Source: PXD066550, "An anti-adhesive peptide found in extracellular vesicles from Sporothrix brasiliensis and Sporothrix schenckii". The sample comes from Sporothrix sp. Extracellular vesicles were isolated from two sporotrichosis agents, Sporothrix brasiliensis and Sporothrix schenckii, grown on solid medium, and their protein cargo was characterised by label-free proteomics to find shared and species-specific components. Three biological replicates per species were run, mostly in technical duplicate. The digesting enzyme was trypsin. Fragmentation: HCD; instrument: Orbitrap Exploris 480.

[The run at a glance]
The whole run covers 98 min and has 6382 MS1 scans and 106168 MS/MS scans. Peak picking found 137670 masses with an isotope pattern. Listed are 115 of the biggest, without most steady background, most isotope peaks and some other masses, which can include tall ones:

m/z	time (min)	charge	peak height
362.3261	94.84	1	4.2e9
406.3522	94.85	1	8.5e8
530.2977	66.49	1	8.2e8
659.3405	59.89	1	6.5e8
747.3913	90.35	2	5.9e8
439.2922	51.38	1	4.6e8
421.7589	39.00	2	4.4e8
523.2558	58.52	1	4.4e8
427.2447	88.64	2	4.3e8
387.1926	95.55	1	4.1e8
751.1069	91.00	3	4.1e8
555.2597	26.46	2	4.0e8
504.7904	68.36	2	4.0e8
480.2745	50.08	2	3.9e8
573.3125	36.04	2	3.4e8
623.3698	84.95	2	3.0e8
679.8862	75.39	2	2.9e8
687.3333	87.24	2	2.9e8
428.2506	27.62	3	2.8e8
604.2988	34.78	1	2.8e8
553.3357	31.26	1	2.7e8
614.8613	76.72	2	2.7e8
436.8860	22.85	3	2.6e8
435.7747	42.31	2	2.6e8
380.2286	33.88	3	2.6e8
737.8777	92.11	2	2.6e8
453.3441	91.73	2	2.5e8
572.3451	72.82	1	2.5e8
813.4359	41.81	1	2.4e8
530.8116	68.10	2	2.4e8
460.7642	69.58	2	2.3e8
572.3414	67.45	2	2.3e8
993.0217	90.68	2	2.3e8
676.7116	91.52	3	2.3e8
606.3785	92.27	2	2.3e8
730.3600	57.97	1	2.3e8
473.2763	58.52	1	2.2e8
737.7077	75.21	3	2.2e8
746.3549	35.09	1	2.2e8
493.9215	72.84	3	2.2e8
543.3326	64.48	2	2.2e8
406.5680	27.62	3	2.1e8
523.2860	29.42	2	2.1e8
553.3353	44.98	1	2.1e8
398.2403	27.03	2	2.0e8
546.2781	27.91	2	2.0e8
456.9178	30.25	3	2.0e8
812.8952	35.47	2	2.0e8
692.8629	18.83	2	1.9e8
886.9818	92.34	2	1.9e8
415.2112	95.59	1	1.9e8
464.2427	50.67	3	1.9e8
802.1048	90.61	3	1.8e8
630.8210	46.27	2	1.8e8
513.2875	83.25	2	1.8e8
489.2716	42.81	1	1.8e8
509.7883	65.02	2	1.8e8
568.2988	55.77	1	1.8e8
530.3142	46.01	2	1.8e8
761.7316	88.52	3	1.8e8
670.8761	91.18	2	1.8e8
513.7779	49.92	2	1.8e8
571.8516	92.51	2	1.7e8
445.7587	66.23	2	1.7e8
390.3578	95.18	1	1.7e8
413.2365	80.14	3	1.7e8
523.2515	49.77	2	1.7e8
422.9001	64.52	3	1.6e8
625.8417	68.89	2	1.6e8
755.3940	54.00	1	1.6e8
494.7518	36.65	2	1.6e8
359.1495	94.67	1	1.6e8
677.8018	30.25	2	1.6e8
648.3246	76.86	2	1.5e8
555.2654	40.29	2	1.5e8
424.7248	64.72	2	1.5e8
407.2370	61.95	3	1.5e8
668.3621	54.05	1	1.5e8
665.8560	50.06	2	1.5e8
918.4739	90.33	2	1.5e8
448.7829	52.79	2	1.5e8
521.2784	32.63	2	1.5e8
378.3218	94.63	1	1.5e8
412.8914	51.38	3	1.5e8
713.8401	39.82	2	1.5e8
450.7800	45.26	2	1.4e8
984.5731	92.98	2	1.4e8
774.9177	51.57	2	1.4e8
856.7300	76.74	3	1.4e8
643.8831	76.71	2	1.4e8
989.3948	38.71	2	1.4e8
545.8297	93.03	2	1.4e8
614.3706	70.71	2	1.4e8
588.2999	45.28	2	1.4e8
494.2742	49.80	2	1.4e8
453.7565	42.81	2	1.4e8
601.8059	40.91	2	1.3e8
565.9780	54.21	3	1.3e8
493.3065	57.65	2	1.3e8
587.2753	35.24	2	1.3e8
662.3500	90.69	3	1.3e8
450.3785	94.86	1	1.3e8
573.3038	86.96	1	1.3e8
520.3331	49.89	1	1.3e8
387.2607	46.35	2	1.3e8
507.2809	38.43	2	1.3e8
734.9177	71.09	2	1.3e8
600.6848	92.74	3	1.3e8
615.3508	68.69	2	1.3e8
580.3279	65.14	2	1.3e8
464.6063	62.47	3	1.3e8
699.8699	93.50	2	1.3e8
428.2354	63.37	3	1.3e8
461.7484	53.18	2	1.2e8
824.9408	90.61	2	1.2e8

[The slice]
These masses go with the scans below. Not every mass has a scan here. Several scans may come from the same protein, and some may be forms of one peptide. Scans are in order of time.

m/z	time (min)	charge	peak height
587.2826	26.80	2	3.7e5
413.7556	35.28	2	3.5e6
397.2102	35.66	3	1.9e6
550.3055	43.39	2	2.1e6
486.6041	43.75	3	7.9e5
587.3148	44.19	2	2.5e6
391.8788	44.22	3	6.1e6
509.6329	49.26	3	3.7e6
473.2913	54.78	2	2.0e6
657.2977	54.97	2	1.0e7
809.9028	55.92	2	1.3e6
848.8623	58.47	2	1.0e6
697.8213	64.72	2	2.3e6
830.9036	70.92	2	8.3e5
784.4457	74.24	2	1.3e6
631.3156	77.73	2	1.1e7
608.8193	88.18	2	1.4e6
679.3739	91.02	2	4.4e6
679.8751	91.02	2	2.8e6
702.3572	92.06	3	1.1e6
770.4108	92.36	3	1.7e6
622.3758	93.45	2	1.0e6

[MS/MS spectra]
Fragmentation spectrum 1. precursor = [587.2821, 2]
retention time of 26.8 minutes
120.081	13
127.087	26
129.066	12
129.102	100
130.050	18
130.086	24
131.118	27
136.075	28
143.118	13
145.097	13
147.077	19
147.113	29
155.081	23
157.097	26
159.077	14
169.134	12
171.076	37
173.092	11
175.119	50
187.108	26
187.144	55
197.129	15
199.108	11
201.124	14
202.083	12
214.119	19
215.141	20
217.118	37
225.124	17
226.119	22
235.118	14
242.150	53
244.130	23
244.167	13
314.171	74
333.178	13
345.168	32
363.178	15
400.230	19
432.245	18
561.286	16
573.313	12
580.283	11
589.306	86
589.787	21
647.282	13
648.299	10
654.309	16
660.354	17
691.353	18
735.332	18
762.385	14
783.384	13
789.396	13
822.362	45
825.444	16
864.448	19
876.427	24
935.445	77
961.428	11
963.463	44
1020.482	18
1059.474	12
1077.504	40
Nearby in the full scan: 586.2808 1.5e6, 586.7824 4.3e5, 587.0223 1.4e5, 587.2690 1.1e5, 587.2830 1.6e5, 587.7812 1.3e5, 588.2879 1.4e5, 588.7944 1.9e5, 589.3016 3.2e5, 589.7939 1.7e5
Suggested sequence: unassigned

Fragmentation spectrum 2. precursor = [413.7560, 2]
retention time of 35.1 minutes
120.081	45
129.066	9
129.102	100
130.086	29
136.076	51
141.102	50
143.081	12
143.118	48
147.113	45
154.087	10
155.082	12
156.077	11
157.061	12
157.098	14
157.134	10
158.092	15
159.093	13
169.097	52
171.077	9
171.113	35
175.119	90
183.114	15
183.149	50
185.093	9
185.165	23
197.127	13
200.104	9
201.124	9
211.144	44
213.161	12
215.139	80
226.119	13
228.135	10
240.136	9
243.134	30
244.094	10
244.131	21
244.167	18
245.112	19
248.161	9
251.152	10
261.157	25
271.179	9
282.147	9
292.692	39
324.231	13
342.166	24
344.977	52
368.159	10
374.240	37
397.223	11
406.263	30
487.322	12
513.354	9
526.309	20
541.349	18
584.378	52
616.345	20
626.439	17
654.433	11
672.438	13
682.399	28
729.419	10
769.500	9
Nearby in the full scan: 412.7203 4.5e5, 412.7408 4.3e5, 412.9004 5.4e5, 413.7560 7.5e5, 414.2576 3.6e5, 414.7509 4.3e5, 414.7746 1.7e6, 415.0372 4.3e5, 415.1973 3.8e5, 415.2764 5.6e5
Suggested sequence: LEPILNK
Assignment confidence: 0.75
Other contenders: none found
Protein: SCP2 domain-containing protein (SEUCBS140593_000658, A0ABP0ART9, Sporothrix eucalyptigena), if the peptide is right
Fragment ions:
m/z 147.113: y1
m/z 261.157: y2
m/z 374.240: y3
m/z 487.322: y4
m/z 244.167: y4²⁺
m/z 584.378: y5
m/z 292.692: y5²⁺
m/z 243.134: b2
m/z 129.102: y1-H2O
m/z 130.086: y1-NH3
m/z 244.131: y2-NH3
m/z 215.139: a2
m/z 324.231: PIL internal

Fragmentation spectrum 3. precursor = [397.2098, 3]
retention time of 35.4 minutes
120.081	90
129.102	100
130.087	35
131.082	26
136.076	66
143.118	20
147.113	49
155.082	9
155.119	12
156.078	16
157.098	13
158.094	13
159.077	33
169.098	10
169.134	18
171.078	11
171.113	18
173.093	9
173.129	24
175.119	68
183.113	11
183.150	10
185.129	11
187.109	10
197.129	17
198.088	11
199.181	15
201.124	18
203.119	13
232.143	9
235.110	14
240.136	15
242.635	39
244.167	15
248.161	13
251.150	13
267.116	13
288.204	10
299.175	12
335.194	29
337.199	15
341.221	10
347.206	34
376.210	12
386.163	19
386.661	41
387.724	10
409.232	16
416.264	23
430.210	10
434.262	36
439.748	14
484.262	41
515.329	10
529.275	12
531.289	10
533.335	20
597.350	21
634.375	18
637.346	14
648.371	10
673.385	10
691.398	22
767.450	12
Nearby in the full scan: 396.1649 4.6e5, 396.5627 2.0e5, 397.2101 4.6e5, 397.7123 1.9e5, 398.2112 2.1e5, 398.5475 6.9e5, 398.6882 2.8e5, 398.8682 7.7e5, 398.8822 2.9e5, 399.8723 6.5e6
Suggested sequence: M(ox)FQAVIHATR
Assignment confidence: 0.99
Other contenders: none found
Protein: alpha-1,2-Mannosidase (SEUCBS140593_009646, A0ABP0CX69, Sporothrix eucalyptigena)
Fragment ions:
m/z 175.119: y1
m/z 347.206: y3
m/z 484.262: y4
m/z 242.635: y4²⁺
m/z 597.350: y5
m/z 299.175: y5²⁺
m/z 767.450: y7
m/z 158.094: y1-NH3
m/z 439.748: y8-NH3²⁺
m/z 430.210: b4-CH4SO
m/z 529.275: b5-CH4SO
m/z 267.116: a2
m/z 120.081: imm. F

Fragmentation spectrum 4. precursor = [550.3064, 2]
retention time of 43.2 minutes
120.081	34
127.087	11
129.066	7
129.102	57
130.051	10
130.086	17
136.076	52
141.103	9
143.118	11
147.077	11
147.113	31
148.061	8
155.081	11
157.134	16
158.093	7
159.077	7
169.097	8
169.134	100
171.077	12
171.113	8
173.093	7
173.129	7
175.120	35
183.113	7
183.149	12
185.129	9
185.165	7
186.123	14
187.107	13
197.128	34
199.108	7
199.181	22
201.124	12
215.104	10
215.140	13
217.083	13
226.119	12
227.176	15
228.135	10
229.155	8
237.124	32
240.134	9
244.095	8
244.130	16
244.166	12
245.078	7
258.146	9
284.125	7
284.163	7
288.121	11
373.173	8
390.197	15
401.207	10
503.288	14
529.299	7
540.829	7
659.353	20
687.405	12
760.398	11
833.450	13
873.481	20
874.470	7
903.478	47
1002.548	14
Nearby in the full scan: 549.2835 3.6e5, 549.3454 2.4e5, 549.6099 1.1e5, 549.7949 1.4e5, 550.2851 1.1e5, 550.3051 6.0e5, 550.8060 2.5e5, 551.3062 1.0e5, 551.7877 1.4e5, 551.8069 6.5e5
Suggested sequence: PVSEALLNEK
Assignment confidence: 0.99
Other contenders: none found
Protein: MICOS complex subunit MIC10 (MIC10, A0ABP0AJU7, Sporothrix eucalyptigena)
Fragment ions:
m/z 147.113: y1
m/z 390.197: y3
m/z 503.288: y4
m/z 687.405: y6
m/z 903.478: y8
m/z 1002.548: y9
m/z 197.128: b2
m/z 284.163: b3
m/z 129.102: y1-H2O
m/z 130.086: y1-NH3
m/z 258.146: y2-H2O
m/z 373.173: y3-NH3
m/z 169.134: a2
m/z 288.121: SEA internal
m/z 401.207: SEAL internal

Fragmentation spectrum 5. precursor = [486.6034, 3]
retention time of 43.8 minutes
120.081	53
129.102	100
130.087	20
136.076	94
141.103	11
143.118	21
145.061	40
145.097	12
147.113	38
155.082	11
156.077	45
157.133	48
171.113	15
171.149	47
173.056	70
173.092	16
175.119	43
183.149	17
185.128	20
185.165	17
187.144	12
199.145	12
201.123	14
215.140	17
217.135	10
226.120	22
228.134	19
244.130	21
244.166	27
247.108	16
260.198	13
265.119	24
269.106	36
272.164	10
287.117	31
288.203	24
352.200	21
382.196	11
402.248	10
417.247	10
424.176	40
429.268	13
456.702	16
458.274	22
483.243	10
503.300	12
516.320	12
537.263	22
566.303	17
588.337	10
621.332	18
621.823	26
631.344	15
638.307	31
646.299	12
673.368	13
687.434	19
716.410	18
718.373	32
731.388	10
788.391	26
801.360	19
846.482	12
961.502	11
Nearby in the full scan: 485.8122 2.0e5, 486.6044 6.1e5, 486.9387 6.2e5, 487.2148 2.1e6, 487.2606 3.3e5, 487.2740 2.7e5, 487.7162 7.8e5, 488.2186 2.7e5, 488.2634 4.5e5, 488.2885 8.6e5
Suggested sequence: VVQGLDKSDVELR
Assignment confidence: 0.99
Other contenders: none found
Protein: SCP2 domain-containing protein (SEUCBS140593_000658, A0ABP0ART9, Sporothrix eucalyptigena)
Fragment ions:
m/z 175.119: y1
m/z 288.203: y2
m/z 417.247: y3
m/z 516.320: y4
m/z 631.344: y5
m/z 718.373: y6
m/z 846.482: y7
m/z 961.502: y8
m/z 566.303: y10²⁺
m/z 199.145: b2
m/z 621.332: y11-H2O²⁺
m/z 621.823: y11-NH3²⁺
m/z 171.149: a2

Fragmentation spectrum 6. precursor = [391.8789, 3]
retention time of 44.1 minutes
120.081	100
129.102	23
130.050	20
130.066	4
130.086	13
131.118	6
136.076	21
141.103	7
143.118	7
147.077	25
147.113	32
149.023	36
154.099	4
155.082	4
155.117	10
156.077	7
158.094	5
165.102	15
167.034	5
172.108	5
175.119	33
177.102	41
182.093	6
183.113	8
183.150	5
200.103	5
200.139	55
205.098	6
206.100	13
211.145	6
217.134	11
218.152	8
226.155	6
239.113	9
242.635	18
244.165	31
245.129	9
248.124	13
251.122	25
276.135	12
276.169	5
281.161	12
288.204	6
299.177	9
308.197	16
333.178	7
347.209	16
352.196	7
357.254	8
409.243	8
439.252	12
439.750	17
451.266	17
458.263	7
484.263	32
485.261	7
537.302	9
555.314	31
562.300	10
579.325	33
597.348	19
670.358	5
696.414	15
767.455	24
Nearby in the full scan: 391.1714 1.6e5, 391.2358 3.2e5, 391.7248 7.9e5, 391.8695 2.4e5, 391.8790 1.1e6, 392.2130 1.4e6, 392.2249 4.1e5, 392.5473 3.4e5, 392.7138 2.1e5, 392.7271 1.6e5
Relative to scan 3, the neutral mass is about 15.99 Da lighter. The peaks in common include that scan's y1, y4, y4²⁺, y5, y5²⁺ and y7.
Suggested sequence: MFQAVIHATR
Assignment confidence: 0.99
Other contenders: none found
Protein: alpha-1,2-Mannosidase (SEUCBS140593_009646, A0ABP0CX69, Sporothrix eucalyptigena)
Fragment ions:
m/z 175.119: y1
m/z 276.169: y2
m/z 484.263: y4
m/z 242.635: y4²⁺
m/z 597.348: y5
m/z 299.177: y5²⁺
m/z 696.414: y6
m/z 767.455: y7
m/z 158.094: y1-NH3
m/z 165.102: y3-H2O²⁺
m/z 439.252: y8-H2O²⁺
m/z 439.750: y8-NH3²⁺
m/z 251.122: a2
m/z 120.081: imm. F

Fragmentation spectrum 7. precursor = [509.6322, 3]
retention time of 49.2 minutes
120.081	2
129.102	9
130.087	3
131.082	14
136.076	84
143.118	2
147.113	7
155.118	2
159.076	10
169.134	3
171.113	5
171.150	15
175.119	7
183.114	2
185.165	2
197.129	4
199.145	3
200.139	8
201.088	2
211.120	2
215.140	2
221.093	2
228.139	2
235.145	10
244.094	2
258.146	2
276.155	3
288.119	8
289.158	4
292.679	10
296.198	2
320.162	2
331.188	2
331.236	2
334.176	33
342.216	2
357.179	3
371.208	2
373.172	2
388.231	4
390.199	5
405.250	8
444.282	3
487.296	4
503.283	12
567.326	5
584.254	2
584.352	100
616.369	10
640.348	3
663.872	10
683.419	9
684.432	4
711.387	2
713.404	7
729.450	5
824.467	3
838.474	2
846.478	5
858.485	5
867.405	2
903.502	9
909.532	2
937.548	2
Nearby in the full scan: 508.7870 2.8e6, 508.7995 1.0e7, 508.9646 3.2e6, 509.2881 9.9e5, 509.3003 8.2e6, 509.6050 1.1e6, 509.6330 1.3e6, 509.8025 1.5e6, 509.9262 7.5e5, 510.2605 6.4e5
Suggested sequence: VVARPVSEALLNEK isolated at M+2
Assignment confidence: 0.99
Other contenders: none found
Protein: MICOS complex subunit MIC10 (MIC10, A0ABP0AJU7, Sporothrix eucalyptigena)
Fragment ions:
m/z 147.113: y1
m/z 276.155: y2
m/z 390.199: y3
m/z 503.283: y4
m/z 616.369: y5
m/z 663.872: y12²⁺
m/z 713.404: y13²⁺
m/z 199.145: b2
m/z 838.474: b8
m/z 129.102: y1-H2O
m/z 130.087: y1-NH3
m/z 258.146: y2-H2O
m/z 373.172: y3-NH3
m/z 171.150: a2

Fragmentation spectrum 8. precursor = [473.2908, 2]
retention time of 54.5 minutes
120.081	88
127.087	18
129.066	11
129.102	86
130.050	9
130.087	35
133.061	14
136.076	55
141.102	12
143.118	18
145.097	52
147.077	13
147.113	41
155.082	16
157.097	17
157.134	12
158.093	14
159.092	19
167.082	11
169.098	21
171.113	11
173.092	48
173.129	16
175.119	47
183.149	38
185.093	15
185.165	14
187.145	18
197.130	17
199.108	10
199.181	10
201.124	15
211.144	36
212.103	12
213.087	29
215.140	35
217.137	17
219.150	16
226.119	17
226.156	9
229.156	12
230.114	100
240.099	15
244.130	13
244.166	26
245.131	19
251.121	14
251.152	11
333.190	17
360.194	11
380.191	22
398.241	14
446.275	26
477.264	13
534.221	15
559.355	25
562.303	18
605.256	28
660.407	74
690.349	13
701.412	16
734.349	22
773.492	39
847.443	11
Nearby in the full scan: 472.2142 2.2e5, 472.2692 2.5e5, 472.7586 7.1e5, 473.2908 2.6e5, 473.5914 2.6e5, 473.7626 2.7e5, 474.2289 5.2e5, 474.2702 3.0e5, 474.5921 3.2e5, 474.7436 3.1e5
Suggested sequence: TAITLLASR
Assignment confidence: 0.99
Other contenders: none found
Protein: Dihydroxyacetone kinase Dak1 (dak1, A0ABP0DX46, Sporothrix epigloea)
Fragment ions:
m/z 175.119: y1
m/z 333.190: y3
m/z 446.275: y4
m/z 559.355: y5
m/z 660.407: y6
m/z 773.492: y7
m/z 173.092: b2
m/z 158.093: y1-NH3
m/z 155.082: b2-H2O
m/z 145.097: a2

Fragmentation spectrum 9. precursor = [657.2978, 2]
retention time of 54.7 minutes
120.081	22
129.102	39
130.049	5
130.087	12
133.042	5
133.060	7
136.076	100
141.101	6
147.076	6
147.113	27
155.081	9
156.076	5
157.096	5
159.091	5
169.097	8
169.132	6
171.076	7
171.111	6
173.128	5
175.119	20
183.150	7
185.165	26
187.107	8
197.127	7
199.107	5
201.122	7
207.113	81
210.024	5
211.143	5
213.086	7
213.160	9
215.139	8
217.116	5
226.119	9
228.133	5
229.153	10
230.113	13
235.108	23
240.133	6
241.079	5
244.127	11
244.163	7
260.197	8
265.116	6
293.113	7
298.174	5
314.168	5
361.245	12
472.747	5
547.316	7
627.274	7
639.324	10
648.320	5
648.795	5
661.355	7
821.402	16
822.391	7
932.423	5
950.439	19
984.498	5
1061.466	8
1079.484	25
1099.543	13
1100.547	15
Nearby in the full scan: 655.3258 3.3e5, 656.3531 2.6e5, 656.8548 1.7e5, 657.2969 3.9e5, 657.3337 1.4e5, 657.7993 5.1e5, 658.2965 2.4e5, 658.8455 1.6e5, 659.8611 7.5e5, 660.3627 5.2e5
Suggested sequence: AYEEC(cam)NWTLK
Assignment confidence: 0.99
Other contenders: none found
Protein: MICOS complex subunit MIC10 (MIC10, A0ABP0AJU7, Sporothrix eucalyptigena)
Fragment ions:
m/z 147.113: y1
m/z 260.197: y2
m/z 361.245: y3
m/z 821.402: y6
m/z 950.439: y7
m/z 1079.484: y8
m/z 235.108: b2
m/z 129.102: y1-H2O
m/z 130.087: y1-NH3
m/z 932.423: y7-H2O
m/z 1061.466: y8-H2O
m/z 207.113: a2
m/z 197.127: TL-H2O internal
m/z 215.139: TL internal
m/z 265.116: YE-CO internal
m/z 293.113: YE internal
m/z 133.042: imm. C(cam)
m/z 136.076: imm. Y
m/z 159.091: imm. W

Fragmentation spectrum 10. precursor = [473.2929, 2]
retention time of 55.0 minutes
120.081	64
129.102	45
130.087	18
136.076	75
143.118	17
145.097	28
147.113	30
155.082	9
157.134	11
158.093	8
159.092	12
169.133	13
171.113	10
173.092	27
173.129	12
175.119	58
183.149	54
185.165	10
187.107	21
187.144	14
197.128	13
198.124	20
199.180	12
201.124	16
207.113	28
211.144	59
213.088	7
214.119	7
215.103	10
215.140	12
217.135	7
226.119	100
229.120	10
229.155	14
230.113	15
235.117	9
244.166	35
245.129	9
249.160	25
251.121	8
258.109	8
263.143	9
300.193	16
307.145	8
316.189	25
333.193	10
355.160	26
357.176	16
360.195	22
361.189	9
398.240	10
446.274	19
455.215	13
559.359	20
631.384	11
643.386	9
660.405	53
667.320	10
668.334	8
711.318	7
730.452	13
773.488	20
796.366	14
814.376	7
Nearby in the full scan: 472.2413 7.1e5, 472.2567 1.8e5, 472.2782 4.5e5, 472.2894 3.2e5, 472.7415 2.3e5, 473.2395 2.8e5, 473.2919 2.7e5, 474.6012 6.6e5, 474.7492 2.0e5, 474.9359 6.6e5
The same precursor as scan 8. The peaks in common include scan 8's b2, y1, y3, y4, y5, y6 and y7.
Suggested sequence: TAITLLASR
Assignment confidence: 0.99
Other contenders: none found
Protein: Dihydroxyacetone kinase Dak1 (dak1, A0ABP0DX46, Sporothrix epigloea)
Fragment ions:
m/z 175.119: y1
m/z 333.193: y3
m/z 446.274: y4
m/z 559.359: y5
m/z 660.405: y6
m/z 773.488: y7
m/z 173.092: b2
m/z 158.093: y1-NH3
m/z 245.129: y2-NH3
m/z 643.386: y6-NH3
m/z 155.082: b2-H2O
m/z 145.097: a2

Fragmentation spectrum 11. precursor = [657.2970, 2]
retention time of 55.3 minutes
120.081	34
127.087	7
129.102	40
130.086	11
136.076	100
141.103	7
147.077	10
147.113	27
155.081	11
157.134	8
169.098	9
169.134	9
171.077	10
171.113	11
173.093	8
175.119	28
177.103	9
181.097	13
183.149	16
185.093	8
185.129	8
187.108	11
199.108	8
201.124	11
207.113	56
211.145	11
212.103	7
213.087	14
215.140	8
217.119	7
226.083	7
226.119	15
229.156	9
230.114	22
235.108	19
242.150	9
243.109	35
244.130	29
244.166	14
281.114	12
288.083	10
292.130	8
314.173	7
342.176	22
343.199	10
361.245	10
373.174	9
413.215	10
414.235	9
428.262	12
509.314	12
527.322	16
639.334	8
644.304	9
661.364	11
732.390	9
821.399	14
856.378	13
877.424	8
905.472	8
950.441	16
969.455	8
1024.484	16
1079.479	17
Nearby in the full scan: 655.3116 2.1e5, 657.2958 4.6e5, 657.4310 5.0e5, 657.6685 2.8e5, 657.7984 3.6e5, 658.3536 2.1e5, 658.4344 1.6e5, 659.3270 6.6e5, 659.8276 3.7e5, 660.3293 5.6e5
Same precursor as scan 9. Recurring here: that scan's b2, y1, y3, y6, y7 and y8.
Suggested sequence: AYEEC(cam)NWTLK
Assignment confidence: 0.99
Other contenders: none found
Protein: MICOS complex subunit MIC10 (MIC10, A0ABP0AJU7, Sporothrix eucalyptigena)
Fragment ions:
m/z 147.113: y1
m/z 361.245: y3
m/z 661.364: y5
m/z 821.399: y6
m/z 950.441: y7
m/z 1079.479: y8
m/z 235.108: b2
m/z 129.102: y1-H2O
m/z 130.086: y1-NH3
m/z 207.113: a2
m/z 136.076: imm. Y

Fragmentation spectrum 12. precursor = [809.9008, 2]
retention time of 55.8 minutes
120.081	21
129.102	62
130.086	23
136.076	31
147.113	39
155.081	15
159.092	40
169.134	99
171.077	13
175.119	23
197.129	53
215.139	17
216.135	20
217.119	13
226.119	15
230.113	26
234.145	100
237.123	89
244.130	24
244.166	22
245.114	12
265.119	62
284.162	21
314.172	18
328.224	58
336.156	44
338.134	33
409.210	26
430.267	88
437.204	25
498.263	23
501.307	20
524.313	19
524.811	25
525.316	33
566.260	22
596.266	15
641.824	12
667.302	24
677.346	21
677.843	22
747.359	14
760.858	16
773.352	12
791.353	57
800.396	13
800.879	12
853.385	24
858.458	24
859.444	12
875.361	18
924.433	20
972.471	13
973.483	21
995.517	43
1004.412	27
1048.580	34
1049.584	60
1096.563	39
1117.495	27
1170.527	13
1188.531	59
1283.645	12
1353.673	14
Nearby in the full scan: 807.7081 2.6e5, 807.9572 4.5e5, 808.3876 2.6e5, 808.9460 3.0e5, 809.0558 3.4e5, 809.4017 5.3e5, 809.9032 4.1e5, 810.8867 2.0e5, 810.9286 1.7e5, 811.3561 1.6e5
Suggested sequence: TYAWTHDELAPVSK isolated at M+1
Assignment confidence: 0.99
Other contenders: none found
Protein: alpha-1,2-Mannosidase (SEUCBS140593_009646, A0ABP0CX69, Sporothrix eucalyptigena)
Fragment ions:
m/z 147.113: y1
m/z 234.145: y2
m/z 430.267: y4
m/z 501.307: y5
m/z 858.458: y8
m/z 995.517: y9
m/z 498.263: y9²⁺
m/z 1096.563: y10
m/z 641.824: y11²⁺
m/z 1353.673: y12
m/z 677.346: y12²⁺
m/z 265.119: b2
m/z 336.156: b3
m/z 875.361: b7
m/z 1004.412: b8
m/z 1117.495: b9
m/z 1188.531: b10
m/z 129.102: y1-H2O
m/z 130.086: y1-NH3
m/z 216.135: y2-H2O
m/z 217.119: y2-NH3
m/z 1170.527: b10-H2O
m/z 237.123: a2
m/z 800.396: p-H2O²⁺
m/z 800.879: p-NH3²⁺
m/z 169.134: PV-CO internal
m/z 197.129: PV internal
m/z 284.162: PVS internal
m/z 314.172: ELA internal
m/z 136.076: imm. Y
m/z 159.092: imm. W
m/z 677.843: y12²⁺ isotope

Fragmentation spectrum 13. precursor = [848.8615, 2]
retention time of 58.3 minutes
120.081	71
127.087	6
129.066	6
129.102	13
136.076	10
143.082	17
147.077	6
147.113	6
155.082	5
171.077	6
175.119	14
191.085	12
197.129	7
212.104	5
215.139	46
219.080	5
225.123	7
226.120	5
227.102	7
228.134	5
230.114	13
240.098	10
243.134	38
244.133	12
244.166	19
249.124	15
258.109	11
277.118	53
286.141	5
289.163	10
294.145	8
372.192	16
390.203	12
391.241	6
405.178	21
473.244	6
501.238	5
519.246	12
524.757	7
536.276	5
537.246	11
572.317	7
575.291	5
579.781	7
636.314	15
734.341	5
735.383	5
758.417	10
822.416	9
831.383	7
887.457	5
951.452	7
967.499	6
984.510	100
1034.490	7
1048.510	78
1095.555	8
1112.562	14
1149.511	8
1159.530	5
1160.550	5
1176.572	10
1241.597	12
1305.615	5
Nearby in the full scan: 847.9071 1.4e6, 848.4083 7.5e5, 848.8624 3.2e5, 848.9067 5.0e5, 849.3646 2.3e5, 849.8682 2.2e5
Suggested sequence: SMGGSQDSTYEYFPK
Assignment confidence: 0.80
Other contenders: none found
Protein: alpha-1,2-Mannosidase (SEUCBS140593_009646, A0ABP0CX69, Sporothrix eucalyptigena), if the peptide is right
Fragment ions:
m/z 147.113: y1
m/z 244.166: y2
m/z 1034.490: y8
m/z 1149.511: y9
m/z 219.080: b2
m/z 129.102: y1-H2O
m/z 191.085: a2
m/z 120.081: imm. F
m/z 136.076: imm. Y

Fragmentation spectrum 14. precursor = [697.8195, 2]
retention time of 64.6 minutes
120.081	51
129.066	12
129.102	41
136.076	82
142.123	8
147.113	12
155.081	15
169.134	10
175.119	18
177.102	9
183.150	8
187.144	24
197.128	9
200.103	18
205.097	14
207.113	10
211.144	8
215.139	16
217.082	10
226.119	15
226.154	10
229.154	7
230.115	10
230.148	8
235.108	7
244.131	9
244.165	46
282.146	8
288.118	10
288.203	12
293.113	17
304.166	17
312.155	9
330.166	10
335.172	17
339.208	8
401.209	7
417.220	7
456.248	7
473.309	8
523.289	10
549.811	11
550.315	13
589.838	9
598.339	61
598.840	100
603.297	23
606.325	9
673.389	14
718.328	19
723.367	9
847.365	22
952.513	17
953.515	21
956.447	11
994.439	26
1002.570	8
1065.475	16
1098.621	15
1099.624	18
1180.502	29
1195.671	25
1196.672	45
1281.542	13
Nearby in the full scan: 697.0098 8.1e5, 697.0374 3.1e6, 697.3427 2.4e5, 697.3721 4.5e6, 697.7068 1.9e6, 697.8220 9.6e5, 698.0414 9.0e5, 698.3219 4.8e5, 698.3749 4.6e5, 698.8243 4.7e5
Suggested sequence: ITDAFEDWQNR
Assignment confidence: 0.99
Other contenders: none found
Protein: alpha-1,2-Mannosidase (SEUCBS140593_009646, A0ABP0CX69, Sporothrix eucalyptigena)
Fragment ions:
m/z 175.119: y1
m/z 417.220: y3
m/z 603.297: y4
m/z 718.328: y5
m/z 847.365: y6
m/z 994.439: y7
m/z 1065.475: y8
m/z 1180.502: y9
m/z 1281.542: y10
m/z 215.139: b2
m/z 330.166: b3
m/z 197.128: b2-H2O
m/z 312.155: b3-H2O
m/z 187.144: a2
m/z 288.118: TDA internal
m/z 120.081: imm. F

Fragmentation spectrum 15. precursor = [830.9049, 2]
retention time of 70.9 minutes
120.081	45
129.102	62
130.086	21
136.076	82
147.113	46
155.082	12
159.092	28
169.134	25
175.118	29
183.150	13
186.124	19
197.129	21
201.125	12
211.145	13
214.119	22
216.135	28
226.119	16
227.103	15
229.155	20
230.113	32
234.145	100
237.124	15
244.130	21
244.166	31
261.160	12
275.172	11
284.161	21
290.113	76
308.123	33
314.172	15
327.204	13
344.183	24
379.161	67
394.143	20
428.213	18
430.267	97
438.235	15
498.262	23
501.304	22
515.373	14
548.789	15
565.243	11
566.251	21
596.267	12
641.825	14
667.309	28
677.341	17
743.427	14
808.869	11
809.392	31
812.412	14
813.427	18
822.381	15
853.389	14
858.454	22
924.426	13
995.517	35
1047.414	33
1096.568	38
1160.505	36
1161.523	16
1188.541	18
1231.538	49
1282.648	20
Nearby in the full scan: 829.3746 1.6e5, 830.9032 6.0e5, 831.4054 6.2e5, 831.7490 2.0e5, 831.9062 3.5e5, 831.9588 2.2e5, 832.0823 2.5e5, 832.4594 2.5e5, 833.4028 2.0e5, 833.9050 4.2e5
Suggested sequence: (carb)-TYAWTHDELAPVSK
Assignment confidence: 0.90
Other contenders: none found
Protein: alpha-1,2-Mannosidase (SEUCBS140593_009646, A0ABP0CX69, Sporothrix eucalyptigena)
Fragment ions:
m/z 147.113: y1
m/z 234.145: y2
m/z 430.267: y4
m/z 501.304: y5
m/z 743.427: y7
m/z 858.454: y8
m/z 995.517: y9
m/z 498.262: y9²⁺
m/z 1096.568: y10
m/z 548.789: y10²⁺
m/z 1282.648: y11
m/z 641.825: y11²⁺
m/z 677.341: y12²⁺
m/z 308.123: b2
m/z 379.161: b3
m/z 565.243: b4
m/z 1047.414: b8
m/z 1160.505: b9
m/z 1231.538: b10
m/z 129.102: y1-H2O
m/z 130.086: y1-NH3
m/z 216.135: y2-H2O
m/z 290.113: b2-H2O
m/z 822.381: p-NH3²⁺
m/z 169.134: PV-CO internal
m/z 197.129: PV internal
m/z 284.161: PVS internal
m/z 314.172: ELA internal
m/z 136.076: imm. Y
m/z 159.092: imm. W

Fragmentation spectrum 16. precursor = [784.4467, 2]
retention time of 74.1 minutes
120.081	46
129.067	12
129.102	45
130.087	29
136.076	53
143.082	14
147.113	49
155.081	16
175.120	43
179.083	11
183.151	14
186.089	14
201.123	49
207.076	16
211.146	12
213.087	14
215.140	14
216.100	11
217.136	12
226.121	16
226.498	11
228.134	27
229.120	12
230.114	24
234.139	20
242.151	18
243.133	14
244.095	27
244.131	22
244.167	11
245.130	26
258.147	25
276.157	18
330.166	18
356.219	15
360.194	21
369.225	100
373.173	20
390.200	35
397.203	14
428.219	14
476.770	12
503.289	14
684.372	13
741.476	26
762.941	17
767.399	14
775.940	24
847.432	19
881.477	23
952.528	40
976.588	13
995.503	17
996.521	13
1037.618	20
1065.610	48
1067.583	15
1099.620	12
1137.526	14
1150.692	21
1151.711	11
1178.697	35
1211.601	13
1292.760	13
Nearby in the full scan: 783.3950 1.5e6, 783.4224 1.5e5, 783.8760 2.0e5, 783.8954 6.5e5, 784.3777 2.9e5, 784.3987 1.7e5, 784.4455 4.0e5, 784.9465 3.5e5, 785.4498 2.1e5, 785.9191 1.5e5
Compared with scan 4, this peptide measures about 468.28 Da heavier. Shared peaks include that scan's y1, y3 and y4.
Suggested sequence: (carb)-VVARPVSEALLNEK
Assignment confidence: 0.85
Other contenders: none found
Protein: MICOS complex subunit MIC10 (MIC10, A0ABP0AJU7, Sporothrix eucalyptigena)
Fragment ions:
m/z 147.113: y1
m/z 276.157: y2
m/z 390.200: y3
m/z 503.289: y4
m/z 1099.620: y10
m/z 143.082: b1
m/z 242.151: b2
m/z 881.477: b8
m/z 952.528: b9
m/z 476.770: b9²⁺
m/z 1065.610: b10
m/z 1178.697: b11
m/z 1292.760: b12
m/z 129.102: y1-H2O
m/z 130.087: y1-NH3
m/z 258.147: y2-H2O
m/z 373.173: y3-NH3
m/z 1037.618: a10
m/z 775.940: p-NH3²⁺

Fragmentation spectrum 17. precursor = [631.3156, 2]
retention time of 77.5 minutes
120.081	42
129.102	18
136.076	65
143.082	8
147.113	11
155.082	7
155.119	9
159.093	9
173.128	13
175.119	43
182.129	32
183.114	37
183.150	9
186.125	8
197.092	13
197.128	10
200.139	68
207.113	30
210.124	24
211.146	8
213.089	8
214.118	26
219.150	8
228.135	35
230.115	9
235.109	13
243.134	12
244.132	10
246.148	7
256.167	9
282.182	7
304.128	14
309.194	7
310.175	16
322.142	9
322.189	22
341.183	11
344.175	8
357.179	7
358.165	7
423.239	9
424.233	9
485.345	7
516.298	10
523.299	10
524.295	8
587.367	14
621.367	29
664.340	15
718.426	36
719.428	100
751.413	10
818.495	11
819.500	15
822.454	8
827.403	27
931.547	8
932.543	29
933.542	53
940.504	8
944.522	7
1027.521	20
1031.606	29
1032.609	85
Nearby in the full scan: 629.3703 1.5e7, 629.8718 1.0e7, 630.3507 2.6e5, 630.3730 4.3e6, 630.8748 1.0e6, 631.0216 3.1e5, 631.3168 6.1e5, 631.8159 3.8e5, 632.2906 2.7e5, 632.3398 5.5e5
Suggested sequence: AYSLYLNDFR
Assignment confidence: 0.99
Other contenders: none found
Protein: Peptidase A1 domain-containing protein (SEUCBS140593_010069, A0ABP0D3J4, Sporothrix eucalyptigena)
Fragment ions:
m/z 175.119: y1
m/z 322.189: y2
m/z 664.340: y5
m/z 827.403: y6
m/z 940.504: y7
m/z 1027.521: y8
m/z 235.109: b2
m/z 322.142: b3
m/z 304.128: b3-H2O
m/z 207.113: a2
m/z 120.081: imm. F
m/z 136.076: imm. Y

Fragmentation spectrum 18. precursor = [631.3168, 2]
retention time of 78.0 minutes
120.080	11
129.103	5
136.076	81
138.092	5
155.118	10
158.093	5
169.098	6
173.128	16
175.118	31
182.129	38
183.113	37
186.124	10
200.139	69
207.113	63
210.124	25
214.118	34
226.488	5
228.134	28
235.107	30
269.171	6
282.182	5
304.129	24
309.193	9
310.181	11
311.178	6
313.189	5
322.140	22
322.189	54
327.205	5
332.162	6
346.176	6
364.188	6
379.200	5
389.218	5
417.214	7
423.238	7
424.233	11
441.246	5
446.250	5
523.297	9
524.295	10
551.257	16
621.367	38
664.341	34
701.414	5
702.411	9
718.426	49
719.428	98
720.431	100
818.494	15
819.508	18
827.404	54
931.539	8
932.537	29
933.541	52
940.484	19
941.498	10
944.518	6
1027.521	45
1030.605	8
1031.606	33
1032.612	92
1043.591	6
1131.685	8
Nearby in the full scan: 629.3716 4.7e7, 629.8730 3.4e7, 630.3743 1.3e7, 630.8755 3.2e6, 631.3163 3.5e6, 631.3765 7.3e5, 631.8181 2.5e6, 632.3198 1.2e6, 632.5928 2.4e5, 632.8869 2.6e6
Same precursor as scan 17. Shared peaks include scan 17's b2, b3, y1, y2, y5, y6, y7 and y8.
Suggested sequence: AYSLYLNDFR
Assignment confidence: 0.99
Other contenders: none found
Protein: Peptidase A1 domain-containing protein (SEUCBS140593_010069, A0ABP0D3J4, Sporothrix eucalyptigena)
Fragment ions:
m/z 175.118: y1
m/z 322.189: y2
m/z 551.257: y4
m/z 664.341: y5
m/z 827.404: y6
m/z 940.484: y7
m/z 1027.521: y8
m/z 235.107: b2
m/z 322.140: b3
m/z 158.093: y1-NH3
m/z 304.129: b3-H2O
m/z 417.214: b4-H2O
m/z 207.113: a2
m/z 346.176: YSL-H2O internal
m/z 364.188: YSL internal
m/z 120.080: imm. F
m/z 136.076: imm. Y

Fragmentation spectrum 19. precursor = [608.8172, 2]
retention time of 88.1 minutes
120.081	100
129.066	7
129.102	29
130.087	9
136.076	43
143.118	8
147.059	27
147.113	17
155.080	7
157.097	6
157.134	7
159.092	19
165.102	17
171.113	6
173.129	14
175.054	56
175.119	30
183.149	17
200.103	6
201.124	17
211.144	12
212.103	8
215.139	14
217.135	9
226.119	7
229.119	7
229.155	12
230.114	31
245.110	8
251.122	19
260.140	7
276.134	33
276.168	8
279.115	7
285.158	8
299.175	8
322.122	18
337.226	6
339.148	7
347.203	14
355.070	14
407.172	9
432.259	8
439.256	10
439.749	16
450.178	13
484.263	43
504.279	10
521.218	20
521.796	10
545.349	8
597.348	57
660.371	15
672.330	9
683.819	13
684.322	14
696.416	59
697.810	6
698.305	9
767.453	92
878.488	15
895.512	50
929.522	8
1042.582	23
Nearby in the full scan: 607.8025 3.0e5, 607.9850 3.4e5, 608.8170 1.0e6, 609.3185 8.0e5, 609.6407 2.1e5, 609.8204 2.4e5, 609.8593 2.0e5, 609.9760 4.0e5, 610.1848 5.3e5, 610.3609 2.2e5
Against scan 6, this peptide measures about 43.00 Da heavier. Recurring here: that scan's y1, y2, y4, y5, y5²⁺, y6 and y7.
Suggested sequence: (carb)-MFQAVIHATR
Assignment confidence: 0.90
Other contenders: none found
Protein: alpha-1,2-Mannosidase (SEUCBS140593_009646, A0ABP0CX69, Sporothrix eucalyptigena)
Fragment ions:
m/z 175.119: y1
m/z 276.168: y2
m/z 347.203: y3
m/z 484.263: y4
m/z 597.348: y5
m/z 299.175: y5²⁺
m/z 696.416: y6
m/z 767.453: y7
m/z 895.512: y8
m/z 1042.582: y9
m/z 521.796: y9²⁺
m/z 175.054: b1
m/z 322.122: b2
m/z 450.178: b3
m/z 521.218: b4
m/z 878.488: y8-NH3
m/z 439.256: y8-H2O²⁺
m/z 439.749: y8-NH3²⁺
m/z 147.059: a1
m/z 143.118: AV-CO internal
m/z 171.113: AV internal
m/z 200.103: QA internal
m/z 276.134: FQ internal
m/z 120.081: imm. F

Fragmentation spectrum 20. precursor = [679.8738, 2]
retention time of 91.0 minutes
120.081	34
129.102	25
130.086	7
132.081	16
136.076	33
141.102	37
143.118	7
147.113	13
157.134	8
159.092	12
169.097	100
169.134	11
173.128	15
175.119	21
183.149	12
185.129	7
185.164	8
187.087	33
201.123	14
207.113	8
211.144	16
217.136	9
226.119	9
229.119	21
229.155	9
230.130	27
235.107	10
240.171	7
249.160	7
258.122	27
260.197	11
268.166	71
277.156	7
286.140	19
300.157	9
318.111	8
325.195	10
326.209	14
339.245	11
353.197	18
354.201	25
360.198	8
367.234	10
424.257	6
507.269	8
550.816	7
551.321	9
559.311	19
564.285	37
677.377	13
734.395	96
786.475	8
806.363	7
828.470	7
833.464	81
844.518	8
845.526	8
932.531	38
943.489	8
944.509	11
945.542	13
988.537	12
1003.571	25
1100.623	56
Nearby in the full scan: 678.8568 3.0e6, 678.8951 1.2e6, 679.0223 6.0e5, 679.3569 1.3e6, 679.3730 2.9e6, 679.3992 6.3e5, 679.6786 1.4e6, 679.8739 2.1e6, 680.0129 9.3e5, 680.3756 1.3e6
Suggested sequence: AWPAVVGLGFGAGR isolated at M+1
Assignment confidence: 0.99
Other contenders: none found
Protein: MICOS complex subunit MIC10 (MIC10, A0ABP0AJU7, Sporothrix eucalyptigena)
Fragment ions:
m/z 175.119: y1
m/z 360.198: y4
m/z 507.269: y5
m/z 564.285: y6
m/z 677.377: y7
m/z 734.395: y8
m/z 833.464: y9
m/z 932.531: y10
m/z 1003.571: y11
m/z 1100.623: y12
m/z 550.816: y12²⁺
m/z 258.122: b2
m/z 230.130: a2
m/z 268.166: PAV internal
m/z 367.234: PAVV internal
m/z 424.257: PAVVG internal
m/z 120.081: imm. F
m/z 159.092: imm. W
m/z 551.321: y12²⁺ isotope

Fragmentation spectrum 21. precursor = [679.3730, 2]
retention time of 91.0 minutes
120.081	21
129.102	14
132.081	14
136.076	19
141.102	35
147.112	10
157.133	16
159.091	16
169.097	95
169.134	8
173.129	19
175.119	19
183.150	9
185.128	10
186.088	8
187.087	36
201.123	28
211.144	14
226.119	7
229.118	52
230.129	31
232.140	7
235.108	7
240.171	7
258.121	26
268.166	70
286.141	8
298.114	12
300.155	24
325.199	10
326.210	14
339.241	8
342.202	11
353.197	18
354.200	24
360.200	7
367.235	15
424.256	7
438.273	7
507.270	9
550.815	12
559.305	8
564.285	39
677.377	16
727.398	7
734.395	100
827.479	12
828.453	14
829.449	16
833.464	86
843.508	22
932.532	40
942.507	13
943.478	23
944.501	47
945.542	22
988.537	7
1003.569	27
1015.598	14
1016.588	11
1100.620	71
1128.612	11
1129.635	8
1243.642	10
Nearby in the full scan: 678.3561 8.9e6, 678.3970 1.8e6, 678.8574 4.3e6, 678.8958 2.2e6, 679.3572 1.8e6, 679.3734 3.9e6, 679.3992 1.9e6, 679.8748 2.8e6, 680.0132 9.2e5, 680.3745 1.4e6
Suggested sequence: AWPAVVGLGFGAGR
Assignment confidence: 0.99
Other contenders: none found
Protein: MICOS complex subunit MIC10 (MIC10, A0ABP0AJU7, Sporothrix eucalyptigena)
Fragment ions:
m/z 175.119: y1
m/z 232.140: y2
m/z 360.200: y4
m/z 507.270: y5
m/z 564.285: y6
m/z 677.377: y7
m/z 734.395: y8
m/z 833.464: y9
m/z 932.532: y10
m/z 1003.569: y11
m/z 1100.620: y12
m/z 550.815: y12²⁺
m/z 258.121: b2
m/z 230.129: a2
m/z 186.088: GAG internal
m/z 268.166: PAV internal
m/z 367.235: PAVV internal
m/z 424.256: PAVVG internal
m/z 120.081: imm. F
m/z 159.091: imm. W

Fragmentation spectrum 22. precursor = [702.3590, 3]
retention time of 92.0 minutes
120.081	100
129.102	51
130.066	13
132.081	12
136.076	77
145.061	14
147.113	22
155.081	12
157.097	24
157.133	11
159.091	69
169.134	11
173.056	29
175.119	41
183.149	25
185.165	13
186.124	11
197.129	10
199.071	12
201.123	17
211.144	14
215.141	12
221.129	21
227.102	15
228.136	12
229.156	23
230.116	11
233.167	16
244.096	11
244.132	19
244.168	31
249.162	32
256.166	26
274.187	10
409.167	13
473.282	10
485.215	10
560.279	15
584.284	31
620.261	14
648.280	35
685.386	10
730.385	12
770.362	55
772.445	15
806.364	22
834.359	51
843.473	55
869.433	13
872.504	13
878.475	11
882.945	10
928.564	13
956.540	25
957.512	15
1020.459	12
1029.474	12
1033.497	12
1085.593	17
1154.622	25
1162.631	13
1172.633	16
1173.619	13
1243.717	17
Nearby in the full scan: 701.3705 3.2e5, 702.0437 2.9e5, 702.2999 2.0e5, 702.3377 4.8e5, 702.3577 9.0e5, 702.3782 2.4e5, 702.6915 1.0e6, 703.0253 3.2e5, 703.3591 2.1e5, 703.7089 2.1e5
Suggested sequence: YILRPEAIESVWYM(ox)YR
Assignment confidence: 0.99
Other contenders: none found
Protein: alpha-1,2-Mannosidase (SEUCBS140593_009646, A0ABP0CX69, Sporothrix eucalyptigena)
Fragment ions:
m/z 175.119: y1
m/z 485.215: y3
m/z 648.280: y4
m/z 834.359: y5
m/z 1020.459: y7
m/z 772.445: b6
m/z 843.473: b7
m/z 956.540: b8
m/z 1085.593: b9
m/z 1172.633: b10
m/z 584.284: y4-CH4SO
m/z 770.362: y5-CH4SO
m/z 409.167: y5-NH3²⁺
m/z 869.433: y6-CH4SO
m/z 1154.622: b10-H2O
m/z 249.162: a2
m/z 928.564: a8
m/z 136.076: imm. Y
m/z 159.091: imm. W

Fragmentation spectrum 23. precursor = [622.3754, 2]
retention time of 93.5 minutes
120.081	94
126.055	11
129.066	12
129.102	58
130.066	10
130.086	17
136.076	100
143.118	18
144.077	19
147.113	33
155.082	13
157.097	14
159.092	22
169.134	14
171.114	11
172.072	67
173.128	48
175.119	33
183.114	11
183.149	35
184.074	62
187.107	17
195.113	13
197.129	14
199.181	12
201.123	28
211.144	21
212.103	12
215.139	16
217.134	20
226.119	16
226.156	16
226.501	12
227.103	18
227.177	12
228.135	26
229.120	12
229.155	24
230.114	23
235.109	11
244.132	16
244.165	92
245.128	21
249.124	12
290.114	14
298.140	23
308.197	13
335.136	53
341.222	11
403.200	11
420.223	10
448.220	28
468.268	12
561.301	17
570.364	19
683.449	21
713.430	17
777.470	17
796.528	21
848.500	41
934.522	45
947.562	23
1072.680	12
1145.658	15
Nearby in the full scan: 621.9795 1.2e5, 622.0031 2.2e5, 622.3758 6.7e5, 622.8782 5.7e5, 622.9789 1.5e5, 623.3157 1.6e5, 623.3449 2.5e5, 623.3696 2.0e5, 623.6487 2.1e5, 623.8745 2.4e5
Suggested sequence: (carb)-QYLLLGGLVPK
Assignment confidence: 0.90
Other contenders: none found
Protein: alpha-1,2-Mannosidase (SEUCBS140593_009646, A0ABP0CX69, Sporothrix eucalyptigena)
Fragment ions:
m/z 147.113: y1
m/z 244.165: y2
m/z 570.364: y6
m/z 683.449: y7
m/z 796.528: y8
m/z 1072.680: y10
m/z 172.072: b1
m/z 335.136: b2
m/z 448.220: b3
m/z 561.301: b4
m/z 129.102: y1-H2O
m/z 130.086: y1-NH3
m/z 226.156: y2-H2O
m/z 144.077: a1
m/z 420.223: a3
m/z 228.135: LGG internal
m/z 341.222: LLGG internal
m/z 136.076: imm. Y

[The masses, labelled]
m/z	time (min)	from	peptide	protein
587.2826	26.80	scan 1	no label	-
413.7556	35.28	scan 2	LEPILNK (uncertain)	SCP2 domain-containing protein (A0ABP0ART9), if the peptide is right
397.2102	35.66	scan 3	M(ox)FQAVIHATR	alpha-1,2-Mannosidase (A0ABP0CX69)
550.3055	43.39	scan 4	PVSEALLNEK	MIC10
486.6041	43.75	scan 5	VVQGLDKSDVELR	SCP2 domain-containing protein (A0ABP0ART9)
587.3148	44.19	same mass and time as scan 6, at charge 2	MFQAVIHATR	alpha-1,2-Mannosidase (A0ABP0CX69)
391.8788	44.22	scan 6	MFQAVIHATR	alpha-1,2-Mannosidase (A0ABP0CX69)
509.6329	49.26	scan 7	VVARPVSEALLNEK isolated at M+2	MIC10
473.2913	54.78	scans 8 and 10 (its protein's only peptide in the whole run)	TAITLLASR	dak1 (rests on one peptide)
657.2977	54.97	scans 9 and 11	AYEEC(cam)NWTLK	MIC10
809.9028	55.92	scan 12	TYAWTHDELAPVSK isolated at M+1	alpha-1,2-Mannosidase (A0ABP0CX69)
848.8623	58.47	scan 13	SMGGSQDSTYEYFPK (uncertain)	alpha-1,2-Mannosidase (A0ABP0CX69), if the peptide is right
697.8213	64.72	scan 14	ITDAFEDWQNR	alpha-1,2-Mannosidase (A0ABP0CX69)
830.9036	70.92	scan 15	(carb)-TYAWTHDELAPVSK	alpha-1,2-Mannosidase (A0ABP0CX69)
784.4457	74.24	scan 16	(carb)-VVARPVSEALLNEK	MIC10
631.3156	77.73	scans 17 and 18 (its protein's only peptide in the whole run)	AYSLYLNDFR	Peptidase A1 domain-containing protein (A0ABP0D3J4) (rests on one peptide)
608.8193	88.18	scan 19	(carb)-MFQAVIHATR	alpha-1,2-Mannosidase (A0ABP0CX69)
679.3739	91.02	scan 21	AWPAVVGLGFGAGR	MIC10
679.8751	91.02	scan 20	AWPAVVGLGFGAGR isolated at M+1	MIC10
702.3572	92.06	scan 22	YILRPEAIESVWYM(ox)YR	alpha-1,2-Mannosidase (A0ABP0CX69)
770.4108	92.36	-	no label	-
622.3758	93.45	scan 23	(carb)-QYLLLGGLVPK	alpha-1,2-Mannosidase (A0ABP0CX69)

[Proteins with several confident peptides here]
- Scans 3, 6, 12, 14, 15, 19, 22 and 23: 5 peptides of alpha-1,2-Mannosidase (SEUCBS140593_009646, A0ABP0CX69, Sporothrix eucalyptigena). These scans cover residues 244-257, 411-421, 639-649, 957-972 and 986-995 of its 1060 residues. Scan 13 may belong here too.
- Scans 4, 7, 9, 11, 16, 20 and 21: 4 peptides of MICOS complex subunit MIC10 (MIC10, A0ABP0AJU7, Sporothrix eucalyptigena). These scans cover residues 13-26 and 57-80 of its 90 residues.